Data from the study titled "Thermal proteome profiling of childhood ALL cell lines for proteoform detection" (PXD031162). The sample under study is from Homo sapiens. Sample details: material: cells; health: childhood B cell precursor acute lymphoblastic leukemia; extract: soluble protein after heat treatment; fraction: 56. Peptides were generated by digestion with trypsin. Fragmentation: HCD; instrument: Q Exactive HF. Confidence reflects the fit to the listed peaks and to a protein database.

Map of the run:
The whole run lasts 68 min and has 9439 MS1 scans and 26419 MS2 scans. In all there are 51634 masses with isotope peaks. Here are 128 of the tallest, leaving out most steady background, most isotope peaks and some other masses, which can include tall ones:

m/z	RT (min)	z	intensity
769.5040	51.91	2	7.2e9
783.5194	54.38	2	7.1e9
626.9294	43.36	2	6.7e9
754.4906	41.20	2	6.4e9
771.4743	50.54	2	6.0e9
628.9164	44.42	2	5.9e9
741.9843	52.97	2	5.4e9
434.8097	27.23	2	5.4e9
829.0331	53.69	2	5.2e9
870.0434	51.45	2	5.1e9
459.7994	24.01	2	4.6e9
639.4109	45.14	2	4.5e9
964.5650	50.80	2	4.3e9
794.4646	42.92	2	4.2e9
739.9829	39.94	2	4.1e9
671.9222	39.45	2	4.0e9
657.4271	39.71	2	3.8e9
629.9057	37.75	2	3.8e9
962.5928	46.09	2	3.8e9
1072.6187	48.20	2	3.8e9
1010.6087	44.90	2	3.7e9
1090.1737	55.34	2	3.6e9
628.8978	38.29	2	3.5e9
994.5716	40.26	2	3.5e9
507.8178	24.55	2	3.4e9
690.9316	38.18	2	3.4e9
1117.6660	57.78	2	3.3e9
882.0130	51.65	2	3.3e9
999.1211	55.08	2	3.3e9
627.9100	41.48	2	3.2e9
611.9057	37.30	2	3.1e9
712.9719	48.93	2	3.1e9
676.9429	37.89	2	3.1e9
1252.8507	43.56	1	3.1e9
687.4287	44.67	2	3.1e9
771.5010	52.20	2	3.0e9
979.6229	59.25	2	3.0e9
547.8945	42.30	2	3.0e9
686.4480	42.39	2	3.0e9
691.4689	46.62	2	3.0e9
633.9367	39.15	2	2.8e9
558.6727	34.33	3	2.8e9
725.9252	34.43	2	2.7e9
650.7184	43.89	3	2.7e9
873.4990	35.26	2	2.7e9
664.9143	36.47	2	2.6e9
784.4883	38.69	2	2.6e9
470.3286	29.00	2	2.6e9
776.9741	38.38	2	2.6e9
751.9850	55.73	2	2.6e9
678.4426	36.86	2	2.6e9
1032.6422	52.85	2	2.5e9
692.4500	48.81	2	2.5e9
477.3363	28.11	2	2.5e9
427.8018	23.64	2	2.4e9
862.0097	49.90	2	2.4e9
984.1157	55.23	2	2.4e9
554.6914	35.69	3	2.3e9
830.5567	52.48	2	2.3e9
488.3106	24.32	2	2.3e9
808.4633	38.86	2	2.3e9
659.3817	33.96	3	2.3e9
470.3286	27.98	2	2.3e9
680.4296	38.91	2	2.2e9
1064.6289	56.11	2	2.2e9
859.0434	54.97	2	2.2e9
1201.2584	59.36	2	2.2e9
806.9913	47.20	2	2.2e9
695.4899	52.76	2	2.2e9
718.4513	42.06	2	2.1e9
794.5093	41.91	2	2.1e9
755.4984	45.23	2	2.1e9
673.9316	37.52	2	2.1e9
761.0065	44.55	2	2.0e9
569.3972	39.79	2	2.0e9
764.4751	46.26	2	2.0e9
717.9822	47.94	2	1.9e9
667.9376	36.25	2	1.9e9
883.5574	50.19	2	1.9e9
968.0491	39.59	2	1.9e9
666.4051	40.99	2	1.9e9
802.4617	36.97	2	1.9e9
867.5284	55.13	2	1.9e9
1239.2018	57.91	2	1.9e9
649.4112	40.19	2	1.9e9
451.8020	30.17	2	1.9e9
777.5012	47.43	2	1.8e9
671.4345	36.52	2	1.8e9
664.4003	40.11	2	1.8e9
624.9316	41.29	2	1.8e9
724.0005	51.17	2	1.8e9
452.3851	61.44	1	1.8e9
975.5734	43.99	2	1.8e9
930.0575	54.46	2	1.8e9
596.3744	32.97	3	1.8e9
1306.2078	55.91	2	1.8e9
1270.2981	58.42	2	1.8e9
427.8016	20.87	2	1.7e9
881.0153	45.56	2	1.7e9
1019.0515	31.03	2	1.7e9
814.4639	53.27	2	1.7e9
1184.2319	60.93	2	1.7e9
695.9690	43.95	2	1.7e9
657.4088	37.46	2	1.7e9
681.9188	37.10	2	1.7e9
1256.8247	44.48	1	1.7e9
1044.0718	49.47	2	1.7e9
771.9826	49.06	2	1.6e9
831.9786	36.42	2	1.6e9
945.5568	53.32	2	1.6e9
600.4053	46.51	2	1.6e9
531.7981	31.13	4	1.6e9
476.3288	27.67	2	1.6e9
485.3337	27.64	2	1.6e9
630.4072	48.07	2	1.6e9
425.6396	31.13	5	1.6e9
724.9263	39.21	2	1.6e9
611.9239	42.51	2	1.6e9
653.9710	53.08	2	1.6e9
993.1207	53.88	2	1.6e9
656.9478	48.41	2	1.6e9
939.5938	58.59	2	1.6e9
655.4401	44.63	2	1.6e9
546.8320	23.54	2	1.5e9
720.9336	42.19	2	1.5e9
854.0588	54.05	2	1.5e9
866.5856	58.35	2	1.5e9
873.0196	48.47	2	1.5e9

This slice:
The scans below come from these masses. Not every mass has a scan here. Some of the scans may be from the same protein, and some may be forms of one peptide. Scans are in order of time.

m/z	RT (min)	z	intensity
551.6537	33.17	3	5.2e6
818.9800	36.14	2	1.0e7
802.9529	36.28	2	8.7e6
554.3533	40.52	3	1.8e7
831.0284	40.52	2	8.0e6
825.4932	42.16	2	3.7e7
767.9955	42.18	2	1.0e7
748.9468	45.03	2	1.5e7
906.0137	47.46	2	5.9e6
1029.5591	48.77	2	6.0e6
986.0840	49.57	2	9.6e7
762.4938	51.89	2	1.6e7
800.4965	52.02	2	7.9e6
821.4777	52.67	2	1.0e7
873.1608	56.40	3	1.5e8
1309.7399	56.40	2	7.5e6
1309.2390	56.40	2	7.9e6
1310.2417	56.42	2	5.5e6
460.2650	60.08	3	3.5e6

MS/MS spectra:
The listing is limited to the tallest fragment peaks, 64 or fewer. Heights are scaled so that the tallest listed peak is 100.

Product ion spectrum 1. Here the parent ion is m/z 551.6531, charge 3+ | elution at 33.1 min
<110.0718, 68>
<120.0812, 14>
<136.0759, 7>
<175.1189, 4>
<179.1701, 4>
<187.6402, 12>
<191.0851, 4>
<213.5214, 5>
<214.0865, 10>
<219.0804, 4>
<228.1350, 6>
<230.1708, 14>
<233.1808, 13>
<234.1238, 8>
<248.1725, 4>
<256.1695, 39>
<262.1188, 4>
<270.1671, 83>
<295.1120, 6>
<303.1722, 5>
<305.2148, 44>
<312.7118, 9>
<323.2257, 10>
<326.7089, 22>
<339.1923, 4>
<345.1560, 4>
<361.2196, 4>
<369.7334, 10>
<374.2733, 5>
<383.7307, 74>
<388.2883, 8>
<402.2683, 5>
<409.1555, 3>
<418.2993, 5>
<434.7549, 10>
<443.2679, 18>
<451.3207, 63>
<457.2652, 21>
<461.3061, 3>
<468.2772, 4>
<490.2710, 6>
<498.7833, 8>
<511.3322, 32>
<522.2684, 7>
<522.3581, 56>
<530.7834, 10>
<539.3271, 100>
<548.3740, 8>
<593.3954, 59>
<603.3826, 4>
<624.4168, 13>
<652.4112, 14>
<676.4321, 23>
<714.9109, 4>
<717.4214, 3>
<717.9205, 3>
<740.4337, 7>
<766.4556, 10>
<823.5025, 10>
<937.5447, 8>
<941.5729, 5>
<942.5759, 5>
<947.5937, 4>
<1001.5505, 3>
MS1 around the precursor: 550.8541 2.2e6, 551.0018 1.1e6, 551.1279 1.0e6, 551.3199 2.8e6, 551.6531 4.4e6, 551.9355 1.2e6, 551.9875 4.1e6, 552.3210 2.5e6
Candidate: [+304.2071]-PHINFM[+15.9949]AAK[+304.2071] (confidence 99%)
Source protein: Insulin-degrading enzyme (IDE, P14735)
Explained peaks: 110.0718 [Imm-H], 120.0812 [Imm-F], 191.0851 [internal M[+15.9949]A-CO], 219.0804 [internal M[+15.9949]A], 228.1350 [internal IN], 234.1238 [internal NF-CO], 262.1188 [internal NF], 270.1671 [b2^2], 295.1120 [internal FM[+15.9949]], 305.2148 [intact tag], 326.7089 [b3^2], 374.2733 [a1], 383.7307 [b4^2], 402.2683 [b1], 409.1555 [internal NFM[+15.9949]], 451.3207 [y1], 457.2652 [b5^2], 511.3322 [a2], 522.2684 [b6-NH3^2], 522.3581 [y2], 530.7834 [b6^2], 539.3271 [b2], 593.3954 [y3], 624.4168 [a3], 652.4112 [b3], 676.4321 [y4-CH4SO], 740.4337 [y4], 766.4556 [b4], 823.5025 [y5-CH4SO], 937.5447 [y6-CH4SO], 1001.5505 [y6]

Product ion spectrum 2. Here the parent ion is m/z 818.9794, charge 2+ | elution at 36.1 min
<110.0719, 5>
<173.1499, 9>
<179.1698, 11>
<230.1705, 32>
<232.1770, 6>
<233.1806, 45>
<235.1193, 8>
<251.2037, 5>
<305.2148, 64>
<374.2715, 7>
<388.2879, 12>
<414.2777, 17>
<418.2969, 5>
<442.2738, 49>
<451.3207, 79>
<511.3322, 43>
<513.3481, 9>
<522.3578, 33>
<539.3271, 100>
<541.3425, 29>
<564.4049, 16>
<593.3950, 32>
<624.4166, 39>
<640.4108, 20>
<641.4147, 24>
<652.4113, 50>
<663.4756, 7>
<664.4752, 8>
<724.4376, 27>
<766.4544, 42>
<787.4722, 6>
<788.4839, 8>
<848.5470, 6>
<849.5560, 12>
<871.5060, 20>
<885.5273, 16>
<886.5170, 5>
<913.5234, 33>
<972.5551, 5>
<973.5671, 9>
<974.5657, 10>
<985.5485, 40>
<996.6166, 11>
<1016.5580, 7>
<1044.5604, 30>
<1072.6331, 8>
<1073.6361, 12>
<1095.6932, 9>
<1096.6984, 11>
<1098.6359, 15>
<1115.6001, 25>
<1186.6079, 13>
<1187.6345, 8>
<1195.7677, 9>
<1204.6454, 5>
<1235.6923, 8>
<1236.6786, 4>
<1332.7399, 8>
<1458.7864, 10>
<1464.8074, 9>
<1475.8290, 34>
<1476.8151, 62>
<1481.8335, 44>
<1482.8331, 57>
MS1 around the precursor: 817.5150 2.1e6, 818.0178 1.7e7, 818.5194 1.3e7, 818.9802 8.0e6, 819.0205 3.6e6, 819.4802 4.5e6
Against scan 1, this peptide measures about 15.99 Da lighter. Recurring here: that scan's b2, b3, b4, y1, y2 and y3. Moved by the same mass: scan 1's y4 to 724.4376, y6 to 985.5485.
Candidate: [+304.2071]-PHINFMAAK[+304.2071] (confidence 99%)
Source protein: Insulin-degrading enzyme (IDE, P14735)
Explained peaks: 110.0719 [Imm-H], 305.2148 [intact tag], 374.2715 [a1], 451.3207 [y1], 511.3322 [a2], 522.3578 [y2], 539.3271 [b2], 593.3950 [y3], 624.4166 [a3], 652.4113 [b3], 724.4376 [y4], 766.4544 [b4], 871.5060 [y5], 885.5273 [a5], 913.5234 [b5], 985.5485 [y6], 1044.5604 [b6], 1098.6359 [y7], 1115.6001 [b7], 1235.6923 [y8]

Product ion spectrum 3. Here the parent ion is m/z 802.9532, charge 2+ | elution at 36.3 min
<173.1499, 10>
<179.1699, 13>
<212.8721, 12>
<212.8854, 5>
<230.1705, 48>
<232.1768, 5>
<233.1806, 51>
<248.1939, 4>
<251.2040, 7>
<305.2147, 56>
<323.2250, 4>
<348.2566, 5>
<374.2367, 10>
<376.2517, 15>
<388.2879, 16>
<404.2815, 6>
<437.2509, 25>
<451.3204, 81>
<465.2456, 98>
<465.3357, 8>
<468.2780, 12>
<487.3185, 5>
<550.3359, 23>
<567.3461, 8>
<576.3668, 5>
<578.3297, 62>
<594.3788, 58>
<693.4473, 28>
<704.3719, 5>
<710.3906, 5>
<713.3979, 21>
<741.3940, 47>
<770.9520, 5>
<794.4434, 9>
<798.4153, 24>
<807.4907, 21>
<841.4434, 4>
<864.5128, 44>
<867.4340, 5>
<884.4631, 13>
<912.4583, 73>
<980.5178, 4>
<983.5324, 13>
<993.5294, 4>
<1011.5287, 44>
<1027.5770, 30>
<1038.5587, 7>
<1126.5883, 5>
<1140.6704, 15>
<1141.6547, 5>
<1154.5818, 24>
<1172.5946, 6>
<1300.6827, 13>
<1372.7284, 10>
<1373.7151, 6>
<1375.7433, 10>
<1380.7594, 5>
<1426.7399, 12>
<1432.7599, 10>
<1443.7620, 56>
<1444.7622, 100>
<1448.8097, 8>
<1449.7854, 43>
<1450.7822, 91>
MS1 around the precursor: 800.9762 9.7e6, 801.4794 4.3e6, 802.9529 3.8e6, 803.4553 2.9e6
Candidate: [+304.2071]-C[+57.0215]LYGNIEK[+304.2071] (confidence 99%)
Source protein: Heterogeneous nuclear ribonucleoprotein L-like (HNRNPLL, Q8WVV9)
Explained peaks: 305.2147 [intact tag], 437.2509 [a1], 451.3204 [y1], 465.2456 [b1], 550.3359 [a2], 578.3297 [b2], 693.4473 [y3], 713.3979 [a3], 741.3940 [b3], 794.4434 [prec-NH3^2], 798.4153 [b4], 807.4907 [y4], 864.5128 [y5], 884.4631 [a5], 912.4583 [b5], 1027.5770 [y6], 1126.5883 [a7], 1140.6704 [y7], 1154.5818 [b7]

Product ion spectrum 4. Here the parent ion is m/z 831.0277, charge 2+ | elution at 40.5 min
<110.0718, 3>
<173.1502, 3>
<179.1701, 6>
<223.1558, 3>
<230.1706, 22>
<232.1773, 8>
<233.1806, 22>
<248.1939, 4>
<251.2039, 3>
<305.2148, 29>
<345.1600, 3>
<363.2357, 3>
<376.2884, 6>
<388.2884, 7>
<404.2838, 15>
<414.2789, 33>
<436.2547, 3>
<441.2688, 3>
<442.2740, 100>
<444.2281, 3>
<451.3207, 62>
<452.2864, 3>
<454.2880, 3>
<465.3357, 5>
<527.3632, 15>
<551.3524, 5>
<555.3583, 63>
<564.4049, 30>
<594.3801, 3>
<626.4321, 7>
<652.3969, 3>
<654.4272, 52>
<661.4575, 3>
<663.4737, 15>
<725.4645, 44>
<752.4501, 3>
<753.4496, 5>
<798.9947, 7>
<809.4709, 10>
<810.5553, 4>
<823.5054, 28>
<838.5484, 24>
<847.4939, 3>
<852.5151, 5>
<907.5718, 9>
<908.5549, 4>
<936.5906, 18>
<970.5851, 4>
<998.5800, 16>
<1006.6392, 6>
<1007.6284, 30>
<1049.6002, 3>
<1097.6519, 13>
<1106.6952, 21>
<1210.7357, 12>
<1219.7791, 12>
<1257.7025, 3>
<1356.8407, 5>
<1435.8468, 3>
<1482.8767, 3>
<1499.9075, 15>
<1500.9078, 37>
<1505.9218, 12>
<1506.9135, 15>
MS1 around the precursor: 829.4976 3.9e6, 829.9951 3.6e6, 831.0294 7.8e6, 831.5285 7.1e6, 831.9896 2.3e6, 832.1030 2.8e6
Candidate: [+304.2071]-HIVALC[+57.0215]VLK[+304.2071] (confidence 99%)
Source protein: Hypoxanthine-guanine phosphoribosyltransferase (HPRT1, P00492)
Explained peaks: 110.0718 [Imm-H], 305.2148 [intact tag], 345.1600 [internal ALC[+57.0215]], 363.2357 [b4^2], 414.2789 [a1], 442.2740 [b1], 444.2281 [internal VALC[+57.0215]], 451.3207 [y1], 527.3632 [a2], 555.3583 [b2], 564.4049 [y2], 626.4321 [a3], 654.4272 [b3], 663.4737 [y3], 725.4645 [b4], 810.5553 [a5], 823.5054 [y4], 838.5484 [b5], 936.5906 [y5], 970.5851 [a6], 998.5800 [b6], 1007.6284 [y6], 1097.6519 [b7], 1106.6952 [y7], 1210.7357 [b8], 1219.7791 [y8]

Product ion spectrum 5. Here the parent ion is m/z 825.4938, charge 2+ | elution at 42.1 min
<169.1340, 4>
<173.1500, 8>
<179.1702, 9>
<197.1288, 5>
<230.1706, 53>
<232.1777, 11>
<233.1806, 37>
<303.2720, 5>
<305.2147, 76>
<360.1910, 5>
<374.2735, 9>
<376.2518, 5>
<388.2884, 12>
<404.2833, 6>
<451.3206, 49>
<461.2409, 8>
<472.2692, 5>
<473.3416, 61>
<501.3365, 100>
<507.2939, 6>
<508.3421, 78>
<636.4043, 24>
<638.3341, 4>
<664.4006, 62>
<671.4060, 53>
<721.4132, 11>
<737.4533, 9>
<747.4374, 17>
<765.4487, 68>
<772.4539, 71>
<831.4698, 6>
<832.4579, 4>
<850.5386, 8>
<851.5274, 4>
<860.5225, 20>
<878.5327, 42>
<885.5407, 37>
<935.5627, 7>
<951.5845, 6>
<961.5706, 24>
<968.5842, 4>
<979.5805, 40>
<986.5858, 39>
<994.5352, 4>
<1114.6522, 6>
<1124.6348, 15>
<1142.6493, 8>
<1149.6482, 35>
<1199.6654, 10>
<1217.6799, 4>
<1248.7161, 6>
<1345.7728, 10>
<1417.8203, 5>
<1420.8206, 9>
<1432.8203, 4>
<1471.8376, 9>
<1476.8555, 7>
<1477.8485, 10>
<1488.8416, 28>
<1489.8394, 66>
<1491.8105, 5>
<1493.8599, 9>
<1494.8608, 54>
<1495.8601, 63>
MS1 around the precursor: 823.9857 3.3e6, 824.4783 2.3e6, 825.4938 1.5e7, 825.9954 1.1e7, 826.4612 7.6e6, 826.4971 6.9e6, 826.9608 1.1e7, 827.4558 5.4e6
Candidate: [+304.2071]-PVYTLTYGK[+304.2071] (confidence 99%)
Source protein: Disco-interacting protein 2 homolog B (DIP2B, Q9P265)
Explained peaks: 305.2147 [intact tag], 374.2735 [a1], 451.3206 [y1], 473.3416 [a2], 501.3365 [b2], 508.3421 [y2], 636.4043 [a3], 664.4006 [b3], 671.4060 [y3], 737.4533 [a4], 747.4374 [b4-H2O], 765.4487 [b4], 772.4539 [y4], 850.5386 [a5], 860.5225 [b5-H2O], 878.5327 [b5], 885.5407 [y5], 951.5845 [a6], 961.5706 [b6-H2O], 968.5842 [y6-H2O], 979.5805 [b6], 986.5858 [y6], 1114.6522 [a7], 1124.6348 [b7-H2O], 1142.6493 [b7], 1149.6482 [y7], 1199.6654 [b8], 1248.7161 [y8]

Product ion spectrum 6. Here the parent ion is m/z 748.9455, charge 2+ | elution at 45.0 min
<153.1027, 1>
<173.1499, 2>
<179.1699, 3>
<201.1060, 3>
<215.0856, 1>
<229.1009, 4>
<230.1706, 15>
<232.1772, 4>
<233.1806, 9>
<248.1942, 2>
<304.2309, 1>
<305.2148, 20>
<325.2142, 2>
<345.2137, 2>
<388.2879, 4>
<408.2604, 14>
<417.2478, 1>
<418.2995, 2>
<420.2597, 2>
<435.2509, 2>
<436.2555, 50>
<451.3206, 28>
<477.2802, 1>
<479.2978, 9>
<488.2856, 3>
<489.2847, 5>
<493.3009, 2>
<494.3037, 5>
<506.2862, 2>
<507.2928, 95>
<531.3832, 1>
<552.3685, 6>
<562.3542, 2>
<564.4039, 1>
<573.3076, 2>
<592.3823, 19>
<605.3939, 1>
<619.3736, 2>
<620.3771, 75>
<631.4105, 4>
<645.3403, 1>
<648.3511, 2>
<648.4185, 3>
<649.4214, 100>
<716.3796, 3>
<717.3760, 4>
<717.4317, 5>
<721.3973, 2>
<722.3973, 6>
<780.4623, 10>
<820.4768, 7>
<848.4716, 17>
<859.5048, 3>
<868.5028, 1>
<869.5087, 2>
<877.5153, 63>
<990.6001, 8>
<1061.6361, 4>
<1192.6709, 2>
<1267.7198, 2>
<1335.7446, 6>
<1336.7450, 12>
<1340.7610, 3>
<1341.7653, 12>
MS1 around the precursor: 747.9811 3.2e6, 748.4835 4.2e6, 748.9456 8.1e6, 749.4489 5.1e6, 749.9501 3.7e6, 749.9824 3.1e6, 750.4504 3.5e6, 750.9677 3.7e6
Candidate: [+304.2071]-MALPMPTK[+304.2071] (confidence 99%)
Source protein: Disco-interacting protein 2 homolog B (DIP2B, Q9P265)
Explained peaks: 201.1060 [internal PM-CO], 229.1009 [internal PM], 305.2148 [intact tag], 408.2604 [a1], 436.2555 [b1], 451.3206 [y1], 479.2978 [a2], 489.2847 [b2-H2O], 507.2928 [b2], 552.3685 [y2], 592.3823 [a3], 620.3771 [b3], 631.4105 [y3-H2O], 649.4214 [y3], 717.4317 [b4], 780.4623 [y4], 820.4768 [a5], 848.4716 [b5], 859.5048 [y5-H2O], 877.5153 [y5], 990.6001 [y6], 1061.6361 [y7]

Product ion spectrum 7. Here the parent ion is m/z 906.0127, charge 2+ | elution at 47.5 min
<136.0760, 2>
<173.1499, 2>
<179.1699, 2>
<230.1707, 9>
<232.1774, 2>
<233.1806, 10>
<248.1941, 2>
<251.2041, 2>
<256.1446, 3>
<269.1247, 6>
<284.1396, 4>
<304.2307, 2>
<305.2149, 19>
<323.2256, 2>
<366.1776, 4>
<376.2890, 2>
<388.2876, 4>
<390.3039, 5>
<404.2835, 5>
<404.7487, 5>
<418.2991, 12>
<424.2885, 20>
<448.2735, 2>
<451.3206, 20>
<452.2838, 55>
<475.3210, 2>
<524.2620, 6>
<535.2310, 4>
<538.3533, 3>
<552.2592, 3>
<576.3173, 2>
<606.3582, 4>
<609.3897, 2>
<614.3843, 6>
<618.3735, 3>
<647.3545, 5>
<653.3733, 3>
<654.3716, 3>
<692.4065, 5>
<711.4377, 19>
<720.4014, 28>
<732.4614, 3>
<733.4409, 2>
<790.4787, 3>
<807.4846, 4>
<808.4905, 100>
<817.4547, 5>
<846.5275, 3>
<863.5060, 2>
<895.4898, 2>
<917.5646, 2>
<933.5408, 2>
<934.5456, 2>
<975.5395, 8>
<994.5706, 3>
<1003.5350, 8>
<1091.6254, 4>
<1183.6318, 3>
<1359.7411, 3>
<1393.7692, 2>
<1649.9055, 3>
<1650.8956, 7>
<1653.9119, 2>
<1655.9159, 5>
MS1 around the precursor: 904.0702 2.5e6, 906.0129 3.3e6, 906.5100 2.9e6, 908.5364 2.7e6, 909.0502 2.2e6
Candidate: [+304.2071]-FPGNPWPPYK[+304.2071] (confidence 99%)
Source protein: E3 ubiquitin-protein ligase UBR3 (UBR3, Q6ZT12)
Explained peaks: 136.0760 [Imm-Y], 256.1446 [internal PW-CO], 269.1247 [internal PGN], 284.1396 [internal PW], 305.2149 [intact tag], 366.1776 [internal PGNP], 424.2885 [a1], 451.3206 [y1], 452.2838 [b1], 552.2592 [internal PGNPW], 606.3582 [b3], 614.3843 [y2], 692.4065 [a4], 711.4377 [y3], 720.4014 [b4], 790.4787 [y4-H2O], 808.4905 [y4], 817.4547 [b5], 975.5395 [a6], 994.5706 [y5], 1003.5350 [b6], 1091.6254 [y6], 1359.7411 [y9]

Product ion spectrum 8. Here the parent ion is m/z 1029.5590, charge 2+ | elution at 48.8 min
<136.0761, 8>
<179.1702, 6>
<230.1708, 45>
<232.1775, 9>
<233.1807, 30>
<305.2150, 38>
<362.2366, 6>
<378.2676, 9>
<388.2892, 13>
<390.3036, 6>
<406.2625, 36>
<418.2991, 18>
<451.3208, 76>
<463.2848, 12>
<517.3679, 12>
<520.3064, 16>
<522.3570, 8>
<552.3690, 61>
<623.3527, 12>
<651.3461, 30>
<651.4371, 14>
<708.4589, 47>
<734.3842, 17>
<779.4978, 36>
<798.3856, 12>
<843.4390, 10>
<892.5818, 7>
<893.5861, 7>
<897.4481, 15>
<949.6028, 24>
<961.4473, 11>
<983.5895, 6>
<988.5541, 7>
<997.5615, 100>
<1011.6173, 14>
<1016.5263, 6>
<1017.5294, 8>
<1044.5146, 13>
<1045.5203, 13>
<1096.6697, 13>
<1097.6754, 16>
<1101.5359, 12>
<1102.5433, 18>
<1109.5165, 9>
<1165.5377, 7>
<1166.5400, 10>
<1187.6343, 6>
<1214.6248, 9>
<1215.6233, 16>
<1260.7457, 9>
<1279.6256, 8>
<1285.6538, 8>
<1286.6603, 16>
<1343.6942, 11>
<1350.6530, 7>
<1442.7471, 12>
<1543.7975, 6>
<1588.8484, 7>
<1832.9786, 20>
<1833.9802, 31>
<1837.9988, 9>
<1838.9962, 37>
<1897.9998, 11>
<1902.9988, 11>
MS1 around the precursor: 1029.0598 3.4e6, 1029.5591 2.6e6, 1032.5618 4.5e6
Candidate: [+304.2071]-TGGMM[+15.9949]YFGLAGVTK[+304.2071] selected as M+1 (confidence 98%)
Source protein: Disco-interacting protein 2 homolog B (DIP2B, Q9P265)
Explained peaks: 136.0761 [Imm-Y], 305.2150 [intact tag], 378.2676 [a1], 406.2625 [b1], 451.3208 [y1], 463.2848 [b2], 520.3064 [b3], 552.3690 [y2], 623.3527 [a4], 651.3461 [b4], 651.4371 [y3], 708.4589 [y4], 734.3842 [b5-CH4SO], 779.4978 [y5], 798.3856 [b5], 892.5818 [y6], 893.5861 [y6+i], 897.4481 [b6-CH4SO], 949.6028 [y7], 961.4473 [b6], 1044.5146 [b7-CH4SO], 1045.5203 [b7-CH4SO+i], 1096.6697 [y8], 1097.6754 [y8+i], 1101.5359 [b8-CH4SO], 1102.5433 [b8-CH4SO+i], 1165.5377 [b8], 1166.5400 [b8+i], 1214.6248 [b9-CH4SO], 1215.6233 [b9-CH4SO+i], 1285.6538 [b10-CH4SO], 1286.6603 [b10-CH4SO+i]

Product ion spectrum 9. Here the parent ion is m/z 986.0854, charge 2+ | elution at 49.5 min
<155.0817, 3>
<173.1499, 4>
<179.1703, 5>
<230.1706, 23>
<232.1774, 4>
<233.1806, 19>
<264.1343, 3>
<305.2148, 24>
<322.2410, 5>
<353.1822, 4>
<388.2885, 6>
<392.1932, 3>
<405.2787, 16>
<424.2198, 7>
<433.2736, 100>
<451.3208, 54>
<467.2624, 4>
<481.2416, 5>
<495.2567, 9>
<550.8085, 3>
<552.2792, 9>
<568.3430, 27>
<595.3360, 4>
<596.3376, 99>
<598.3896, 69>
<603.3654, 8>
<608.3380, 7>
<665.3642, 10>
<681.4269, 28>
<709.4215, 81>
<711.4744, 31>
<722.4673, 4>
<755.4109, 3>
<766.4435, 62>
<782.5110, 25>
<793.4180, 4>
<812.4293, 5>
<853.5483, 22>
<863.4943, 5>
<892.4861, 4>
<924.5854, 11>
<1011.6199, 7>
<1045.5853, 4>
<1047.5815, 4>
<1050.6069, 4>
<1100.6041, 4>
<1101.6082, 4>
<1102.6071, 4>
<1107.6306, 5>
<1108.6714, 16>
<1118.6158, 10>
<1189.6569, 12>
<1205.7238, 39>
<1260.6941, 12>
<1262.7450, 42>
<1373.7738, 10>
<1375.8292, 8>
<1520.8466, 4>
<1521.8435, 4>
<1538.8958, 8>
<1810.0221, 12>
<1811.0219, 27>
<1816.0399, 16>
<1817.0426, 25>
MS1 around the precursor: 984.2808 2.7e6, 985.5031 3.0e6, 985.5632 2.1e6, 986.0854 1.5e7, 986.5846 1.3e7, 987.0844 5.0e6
Candidate: [+304.2071]-QYIGPPSAAAIFK[+304.2071] (confidence 99%)
Source protein: Pachytene checkpoint protein 2 homolog (TRIP13, Q15645)
Explained peaks: 155.0817 [internal GP], 305.2148 [intact tag], 353.1822 [internal PPSA], 405.2787 [a1], 424.2198 [internal PPSAA], 433.2736 [b1], 451.3208 [y1], 495.2567 [internal PPSAAA], 568.3430 [a2], 596.3376 [b2], 598.3896 [y2], 603.3654 [y9^2], 681.4269 [a3], 709.4215 [b3], 711.4744 [y3], 766.4435 [b4], 782.5110 [y4], 853.5483 [y5], 863.4943 [b5], 924.5854 [y6], 1011.6199 [y7], 1047.5815 [b7], 1100.6041 [b8-H2O], 1101.6082 [b8-H2O+i], 1102.6071 [b8-H2O+2i], 1108.6714 [y8], 1118.6158 [b8], 1189.6569 [b9], 1205.7238 [y9], 1260.6941 [b10], 1262.7450 [y10], 1373.7738 [b11], 1375.8292 [y11], 1520.8466 [b12], 1521.8435 [b12+i], 1538.8958 [y12]

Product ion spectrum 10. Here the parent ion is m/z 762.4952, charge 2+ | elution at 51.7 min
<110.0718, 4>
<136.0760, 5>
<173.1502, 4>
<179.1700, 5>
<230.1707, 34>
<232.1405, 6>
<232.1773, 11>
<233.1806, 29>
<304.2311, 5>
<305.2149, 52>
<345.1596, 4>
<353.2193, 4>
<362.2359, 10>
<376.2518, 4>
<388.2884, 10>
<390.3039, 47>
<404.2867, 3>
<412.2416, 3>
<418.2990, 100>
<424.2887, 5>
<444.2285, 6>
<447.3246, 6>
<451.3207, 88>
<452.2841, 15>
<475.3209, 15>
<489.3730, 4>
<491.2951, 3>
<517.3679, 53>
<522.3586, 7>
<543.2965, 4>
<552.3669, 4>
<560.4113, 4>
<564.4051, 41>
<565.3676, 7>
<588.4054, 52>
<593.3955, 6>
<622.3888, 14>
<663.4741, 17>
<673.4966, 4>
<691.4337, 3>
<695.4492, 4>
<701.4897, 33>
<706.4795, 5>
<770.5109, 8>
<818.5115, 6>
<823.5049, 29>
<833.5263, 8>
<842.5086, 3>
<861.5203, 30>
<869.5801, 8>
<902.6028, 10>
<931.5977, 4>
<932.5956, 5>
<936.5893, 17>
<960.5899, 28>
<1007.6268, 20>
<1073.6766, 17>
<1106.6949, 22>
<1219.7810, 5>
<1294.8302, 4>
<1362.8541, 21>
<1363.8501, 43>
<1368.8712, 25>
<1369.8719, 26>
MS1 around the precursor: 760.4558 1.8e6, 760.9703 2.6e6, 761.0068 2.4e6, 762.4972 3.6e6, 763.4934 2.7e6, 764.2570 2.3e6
Compared with scan 4, the neutral mass is about 137.07 Da lighter. Shared peaks include that scan's y1, y2, y3, y4, y5, y6 and y7. Moved by the same mass: scan 4's b2 to 418.2990 (b1 here), b3 to 517.3679 (b2 here), b4 to 588.4054 (b3 here), b5 to 701.4897 (b4 here), b6 to 861.5203 (b5 here).
Candidate: [+304.2071]-IVALC[+57.0215]VLK[+304.2071] (confidence 99%)
Source protein: Hypoxanthine-guanine phosphoribosyltransferase (HPRT1, P00492)
Explained peaks: 305.2149 [intact tag], 345.1596 [internal ALC[+57.0215]], 390.3039 [a1], 418.2990 [b1], 444.2285 [internal VALC[+57.0215]], 451.3207 [y1], 489.3730 [a2], 517.3679 [b2], 560.4113 [a3], 564.4051 [y2], 588.4054 [b3], 663.4741 [y3], 673.4966 [a4], 701.4897 [b4], 823.5049 [y4], 833.5263 [a5], 861.5203 [b5], 932.5956 [a6], 936.5893 [y5], 960.5899 [b6], 1007.6268 [y6], 1073.6766 [b7], 1106.6949 [y7]

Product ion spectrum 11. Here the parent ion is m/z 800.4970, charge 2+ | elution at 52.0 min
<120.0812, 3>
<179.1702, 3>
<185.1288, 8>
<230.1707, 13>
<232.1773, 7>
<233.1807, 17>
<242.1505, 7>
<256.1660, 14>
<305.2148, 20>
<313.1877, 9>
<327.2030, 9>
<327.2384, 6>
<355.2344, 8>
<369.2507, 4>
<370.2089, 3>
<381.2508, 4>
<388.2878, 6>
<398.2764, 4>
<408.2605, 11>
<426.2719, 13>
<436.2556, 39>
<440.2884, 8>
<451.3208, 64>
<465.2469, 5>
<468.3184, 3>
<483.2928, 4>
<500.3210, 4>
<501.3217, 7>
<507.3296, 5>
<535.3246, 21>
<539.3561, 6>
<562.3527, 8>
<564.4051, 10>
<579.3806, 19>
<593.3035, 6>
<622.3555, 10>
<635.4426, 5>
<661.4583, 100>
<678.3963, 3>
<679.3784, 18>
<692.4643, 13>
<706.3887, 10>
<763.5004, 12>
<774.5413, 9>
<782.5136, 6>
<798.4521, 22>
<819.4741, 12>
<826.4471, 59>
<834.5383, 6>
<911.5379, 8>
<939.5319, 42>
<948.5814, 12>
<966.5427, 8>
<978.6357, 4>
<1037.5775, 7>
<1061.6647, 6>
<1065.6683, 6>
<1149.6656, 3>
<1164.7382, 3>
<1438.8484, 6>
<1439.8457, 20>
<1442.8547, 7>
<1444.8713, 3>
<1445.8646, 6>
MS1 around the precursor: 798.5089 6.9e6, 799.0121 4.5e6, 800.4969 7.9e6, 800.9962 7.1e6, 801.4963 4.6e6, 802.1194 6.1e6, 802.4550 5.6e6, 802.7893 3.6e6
Candidate: [+304.2071]-MVSGFIPLK[+304.2071] (confidence 99%)
Source protein: Alpha-2-macroglobulin (A2M, P01023) (or a close relative)
Explained peaks: 120.0812 [Imm-F], 305.2148 [intact tag], 408.2605 [a1], 436.2556 [b1], 451.3208 [y1], 507.3296 [a2], 535.3246 [b2], 564.4051 [y2], 622.3555 [b3], 661.4583 [y3], 679.3784 [b4], 774.5413 [y4], 798.4521 [a5], 826.4471 [b5], 911.5379 [a6], 939.5319 [b6], 978.6357 [y6], 1065.6683 [y7], 1149.6656 [b8], 1164.7382 [y8]

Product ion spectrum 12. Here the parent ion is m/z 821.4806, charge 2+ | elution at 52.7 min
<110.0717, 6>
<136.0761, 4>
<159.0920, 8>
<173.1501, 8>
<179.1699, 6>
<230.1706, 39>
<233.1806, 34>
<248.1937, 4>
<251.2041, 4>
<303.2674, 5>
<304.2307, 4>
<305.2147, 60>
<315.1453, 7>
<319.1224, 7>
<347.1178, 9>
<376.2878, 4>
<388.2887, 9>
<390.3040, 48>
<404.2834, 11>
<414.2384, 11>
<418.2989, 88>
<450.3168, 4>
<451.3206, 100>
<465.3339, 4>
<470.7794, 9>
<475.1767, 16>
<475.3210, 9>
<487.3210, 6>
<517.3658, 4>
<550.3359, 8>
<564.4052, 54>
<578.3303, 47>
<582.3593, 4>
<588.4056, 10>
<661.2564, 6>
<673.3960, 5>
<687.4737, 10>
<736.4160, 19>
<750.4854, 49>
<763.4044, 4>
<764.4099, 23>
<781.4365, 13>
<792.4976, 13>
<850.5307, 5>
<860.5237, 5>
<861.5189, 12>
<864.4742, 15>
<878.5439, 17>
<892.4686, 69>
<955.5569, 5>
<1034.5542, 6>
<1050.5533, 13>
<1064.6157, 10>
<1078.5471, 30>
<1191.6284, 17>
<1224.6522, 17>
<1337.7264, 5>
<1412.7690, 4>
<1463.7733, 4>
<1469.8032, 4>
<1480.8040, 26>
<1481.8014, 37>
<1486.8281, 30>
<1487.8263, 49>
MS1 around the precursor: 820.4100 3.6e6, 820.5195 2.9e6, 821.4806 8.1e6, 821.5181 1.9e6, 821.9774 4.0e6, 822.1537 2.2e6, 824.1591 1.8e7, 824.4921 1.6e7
Candidate: [+304.2071]-IC[+57.0215]WQWLK[+304.2071] (confidence 99%)
Source protein: 2'-5'-oligoadenylate synthase 2 (OAS2, P29728)
Explained peaks: 159.0920 [Imm-W], 305.2147 [intact tag], 315.1453 [internal WQ], 319.1224 [internal C[+57.0215]W-CO], 347.1178 [internal C[+57.0215]W], 390.3040 [a1], 418.2989 [b1], 451.3206 [y1], 475.1767 [internal C[+57.0215]WQ], 550.3359 [a2], 564.4052 [y2], 578.3303 [b2], 661.2564 [internal C[+57.0215]WQW], 736.4160 [a3], 750.4854 [y3], 764.4099 [b3], 861.5189 [y4-NH3], 864.4742 [a4], 878.5439 [y4], 892.4686 [b4], 1050.5533 [a5], 1064.6157 [y5], 1078.5471 [b5], 1191.6284 [b6], 1224.6522 [y6]

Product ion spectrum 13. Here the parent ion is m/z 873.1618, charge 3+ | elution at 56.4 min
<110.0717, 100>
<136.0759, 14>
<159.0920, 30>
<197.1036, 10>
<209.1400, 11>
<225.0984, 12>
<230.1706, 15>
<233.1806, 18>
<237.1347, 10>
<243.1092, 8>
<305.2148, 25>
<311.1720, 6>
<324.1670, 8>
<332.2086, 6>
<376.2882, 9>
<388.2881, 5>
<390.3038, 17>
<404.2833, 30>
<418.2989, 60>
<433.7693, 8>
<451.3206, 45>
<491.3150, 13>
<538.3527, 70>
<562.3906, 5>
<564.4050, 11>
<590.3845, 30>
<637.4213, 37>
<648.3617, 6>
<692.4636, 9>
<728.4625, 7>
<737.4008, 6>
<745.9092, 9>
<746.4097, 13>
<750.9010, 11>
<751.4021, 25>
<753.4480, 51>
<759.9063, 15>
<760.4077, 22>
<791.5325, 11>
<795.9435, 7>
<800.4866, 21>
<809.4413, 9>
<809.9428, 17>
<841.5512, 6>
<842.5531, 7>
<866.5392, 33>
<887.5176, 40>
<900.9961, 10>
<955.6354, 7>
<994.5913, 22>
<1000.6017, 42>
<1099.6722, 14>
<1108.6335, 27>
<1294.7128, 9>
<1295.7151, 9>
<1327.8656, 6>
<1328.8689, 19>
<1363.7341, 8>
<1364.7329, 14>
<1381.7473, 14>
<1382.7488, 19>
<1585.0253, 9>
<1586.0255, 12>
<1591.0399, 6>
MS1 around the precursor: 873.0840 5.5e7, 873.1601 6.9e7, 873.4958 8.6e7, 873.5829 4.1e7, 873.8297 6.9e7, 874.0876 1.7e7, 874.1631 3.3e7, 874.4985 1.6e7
Candidate: [+304.2071]-VSVYLQNWSHVLSYVSK[+304.2071] (confidence 99%)
Source protein: COP9 signalosome complex subunit 1 (GPS1, Q13098)
Explained peaks: 110.0717 [Imm-H], 136.0759 [Imm-Y], 159.0920 [Imm-W], 197.1036 [internal SH-CO], 209.1400 [internal HV-CO], 225.0984 [internal SH], 237.1347 [internal HV], 243.1092 [internal QN], 305.2148 [intact tag], 324.1670 [internal SHV], 376.2882 [a1], 404.2833 [b1], 451.3206 [y1], 491.3150 [b2], 538.3527 [y2], 562.3906 [a3], 590.3845 [b3], 637.4213 [y3], 750.9010 [b10-H2O^2], 753.4480 [b4], 759.9063 [b10^2], 760.4077 [b10^2+i], 800.4866 [y4], 809.4413 [b11^2], 809.9428 [b11^2+i], 866.5392 [b5], 887.5176 [y5], 994.5913 [b6], 1000.6017 [y6], 1099.6722 [y7], 1108.6335 [b7], 1294.7128 [b8], 1295.7151 [b8+i], 1363.7341 [b9-H2O], 1381.7473 [b9], 1382.7488 [b9+i]
Looks chimeric with: [+304.2071]-LPNVLIVQLK[+304.2071] (2+, m/z 873.08): 564.4050 [y2], 692.4636 [y3], 728.4625 [b4], 791.5325 [y4], 841.5512 [b5], 1327.8656 [y9]

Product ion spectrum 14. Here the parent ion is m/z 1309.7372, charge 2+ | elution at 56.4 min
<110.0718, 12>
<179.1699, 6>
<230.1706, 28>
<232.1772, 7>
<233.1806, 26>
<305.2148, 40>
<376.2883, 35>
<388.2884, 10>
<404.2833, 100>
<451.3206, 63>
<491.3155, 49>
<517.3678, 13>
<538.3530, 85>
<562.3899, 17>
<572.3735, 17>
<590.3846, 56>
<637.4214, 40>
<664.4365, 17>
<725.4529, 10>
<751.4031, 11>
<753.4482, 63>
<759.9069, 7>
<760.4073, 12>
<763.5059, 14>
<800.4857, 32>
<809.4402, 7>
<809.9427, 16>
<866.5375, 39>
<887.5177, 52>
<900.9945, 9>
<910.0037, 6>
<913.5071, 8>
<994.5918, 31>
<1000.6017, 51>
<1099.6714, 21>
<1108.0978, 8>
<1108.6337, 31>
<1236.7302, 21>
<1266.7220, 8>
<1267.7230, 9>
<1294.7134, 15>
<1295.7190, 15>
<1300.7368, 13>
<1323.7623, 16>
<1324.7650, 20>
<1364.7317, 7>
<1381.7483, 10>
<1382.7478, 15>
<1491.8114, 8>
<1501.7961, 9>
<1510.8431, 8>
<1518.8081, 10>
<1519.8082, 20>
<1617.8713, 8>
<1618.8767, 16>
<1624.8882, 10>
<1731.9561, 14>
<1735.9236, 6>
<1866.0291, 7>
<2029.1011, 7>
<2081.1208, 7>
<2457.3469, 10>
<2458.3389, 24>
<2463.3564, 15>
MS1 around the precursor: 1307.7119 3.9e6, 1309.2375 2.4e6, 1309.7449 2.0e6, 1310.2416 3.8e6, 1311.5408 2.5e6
Candidate: unknown

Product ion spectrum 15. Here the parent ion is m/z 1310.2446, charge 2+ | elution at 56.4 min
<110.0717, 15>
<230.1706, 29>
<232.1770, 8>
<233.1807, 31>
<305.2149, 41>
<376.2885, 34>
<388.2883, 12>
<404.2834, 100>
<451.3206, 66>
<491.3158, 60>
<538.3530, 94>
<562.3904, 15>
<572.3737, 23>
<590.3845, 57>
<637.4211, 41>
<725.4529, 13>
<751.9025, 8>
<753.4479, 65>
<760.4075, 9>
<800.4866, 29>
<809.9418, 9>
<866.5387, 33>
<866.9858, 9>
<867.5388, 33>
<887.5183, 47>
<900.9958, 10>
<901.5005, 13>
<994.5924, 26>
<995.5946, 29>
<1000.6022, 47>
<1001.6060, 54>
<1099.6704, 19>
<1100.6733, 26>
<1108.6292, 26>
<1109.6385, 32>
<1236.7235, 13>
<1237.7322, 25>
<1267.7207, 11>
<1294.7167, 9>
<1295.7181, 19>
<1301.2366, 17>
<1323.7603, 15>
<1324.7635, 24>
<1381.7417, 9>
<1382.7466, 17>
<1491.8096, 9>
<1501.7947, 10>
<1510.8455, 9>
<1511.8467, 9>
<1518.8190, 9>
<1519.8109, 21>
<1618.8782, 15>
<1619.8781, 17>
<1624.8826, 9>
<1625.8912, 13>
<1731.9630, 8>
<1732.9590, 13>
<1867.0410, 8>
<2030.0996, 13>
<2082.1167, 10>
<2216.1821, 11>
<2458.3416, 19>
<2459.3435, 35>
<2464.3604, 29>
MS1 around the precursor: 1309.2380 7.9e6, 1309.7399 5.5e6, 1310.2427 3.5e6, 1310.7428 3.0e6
Candidate: [+304.2071]-VSVYLQNWSHVLSYVSK[+304.2071] selected as M+2 (confidence 98%)
Source protein: COP9 signalosome complex subunit 1 (GPS1, Q13098)
Explained peaks: 110.0717 [Imm-H], 305.2149 [intact tag], 376.2885 [a1], 404.2834 [b1], 451.3206 [y1], 491.3158 [b2], 538.3530 [y2], 562.3904 [a3], 572.3737 [b3-H2O], 590.3845 [b3], 637.4211 [y3], 725.4529 [a4], 753.4479 [b4], 800.4866 [y4], 866.5387 [b5], 867.5388 [b5+i], 887.5183 [y5], 994.5924 [b6], 995.5946 [b6+i], 1000.6022 [y6], 1001.6060 [y6+i], 1099.6704 [y7], 1100.6733 [y7+i], 1108.6292 [b7], 1109.6385 [b7+i], 1236.7235 [y8], 1237.7322 [y8+i], 1294.7167 [b8], 1295.7181 [b8+i], 1323.7603 [y9], 1324.7635 [y9+i], 1381.7417 [b9], 1382.7466 [b9+i], 1518.8190 [b10], 1519.8109 [b10+i]

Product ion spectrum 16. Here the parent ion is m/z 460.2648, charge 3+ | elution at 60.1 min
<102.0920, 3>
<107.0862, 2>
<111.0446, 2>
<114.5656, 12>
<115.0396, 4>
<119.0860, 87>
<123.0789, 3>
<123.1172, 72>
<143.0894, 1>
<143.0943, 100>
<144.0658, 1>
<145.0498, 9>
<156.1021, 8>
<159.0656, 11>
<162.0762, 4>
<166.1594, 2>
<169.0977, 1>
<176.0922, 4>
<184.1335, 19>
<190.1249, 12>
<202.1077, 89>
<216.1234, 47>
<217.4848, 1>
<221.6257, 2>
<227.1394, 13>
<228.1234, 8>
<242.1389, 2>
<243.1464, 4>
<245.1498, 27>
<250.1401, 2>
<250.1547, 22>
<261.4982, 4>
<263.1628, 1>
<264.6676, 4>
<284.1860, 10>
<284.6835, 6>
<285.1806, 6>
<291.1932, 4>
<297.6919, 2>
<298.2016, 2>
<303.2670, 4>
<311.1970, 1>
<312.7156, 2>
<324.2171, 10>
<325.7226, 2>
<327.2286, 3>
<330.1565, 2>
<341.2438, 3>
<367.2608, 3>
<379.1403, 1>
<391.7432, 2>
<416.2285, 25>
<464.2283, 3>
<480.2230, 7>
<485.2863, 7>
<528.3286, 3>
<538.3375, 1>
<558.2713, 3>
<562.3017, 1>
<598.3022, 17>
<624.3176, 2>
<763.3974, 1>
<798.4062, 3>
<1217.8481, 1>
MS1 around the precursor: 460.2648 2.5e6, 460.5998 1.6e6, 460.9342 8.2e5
Candidate: none found

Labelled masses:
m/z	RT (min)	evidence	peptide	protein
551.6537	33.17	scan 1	[+304.2071]-PHINFM[+15.9949]AAK[+304.2071]	IDE
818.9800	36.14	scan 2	[+304.2071]-PHINFMAAK[+304.2071]	IDE
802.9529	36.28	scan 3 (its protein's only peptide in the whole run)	[+304.2071]-C[+57.0215]LYGNIEK[+304.2071]	HNRNPLL (rests on one peptide)
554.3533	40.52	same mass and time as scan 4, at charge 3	[+304.2071]-HIVALC[+57.0215]VLK[+304.2071]	HPRT1
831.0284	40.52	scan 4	[+304.2071]-HIVALC[+57.0215]VLK[+304.2071]	HPRT1
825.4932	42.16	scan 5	[+304.2071]-PVYTLTYGK[+304.2071]	DIP2B
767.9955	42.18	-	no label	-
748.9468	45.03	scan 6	[+304.2071]-MALPMPTK[+304.2071]	DIP2B
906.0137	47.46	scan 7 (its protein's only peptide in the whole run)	[+304.2071]-FPGNPWPPYK[+304.2071]	UBR3 (rests on one peptide)
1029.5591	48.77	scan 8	[+304.2071]-TGGMM[+15.9949]YFGLAGVTK[+304.2071] selected as M+1	DIP2B
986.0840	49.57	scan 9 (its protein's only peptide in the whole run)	[+304.2071]-QYIGPPSAAAIFK[+304.2071]	TRIP13 (rests on one peptide)
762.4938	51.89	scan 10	[+304.2071]-IVALC[+57.0215]VLK[+304.2071]	HPRT1
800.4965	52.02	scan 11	[+304.2071]-MVSGFIPLK[+304.2071]	A2M (or a close relative)
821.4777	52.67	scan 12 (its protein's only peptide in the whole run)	[+304.2071]-IC[+57.0215]WQWLK[+304.2071]	OAS2 (rests on one peptide)
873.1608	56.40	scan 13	[+304.2071]-VSVYLQNWSHVLSYVSK[+304.2071]	GPS1
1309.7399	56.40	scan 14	no label	-
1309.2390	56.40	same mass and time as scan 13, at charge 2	[+304.2071]-VSVYLQNWSHVLSYVSK[+304.2071]	GPS1
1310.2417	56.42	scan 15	[+304.2071]-VSVYLQNWSHVLSYVSK[+304.2071] selected as M+2	GPS1
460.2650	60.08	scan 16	no label	-

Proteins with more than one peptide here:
- Scans 4 and 10: 2 peptides of Hypoxanthine-guanine phosphoribosyltransferase (HPRT1, P00492). These scans cover residues 61-69 of its 218 residues.
- Scans 5, 6 and 8: 3 peptides of Disco-interacting protein 2 homolog B (DIP2B, Q9P265). These scans cover residues 119-126, 365-373 and 758-771 of its 1576 residues.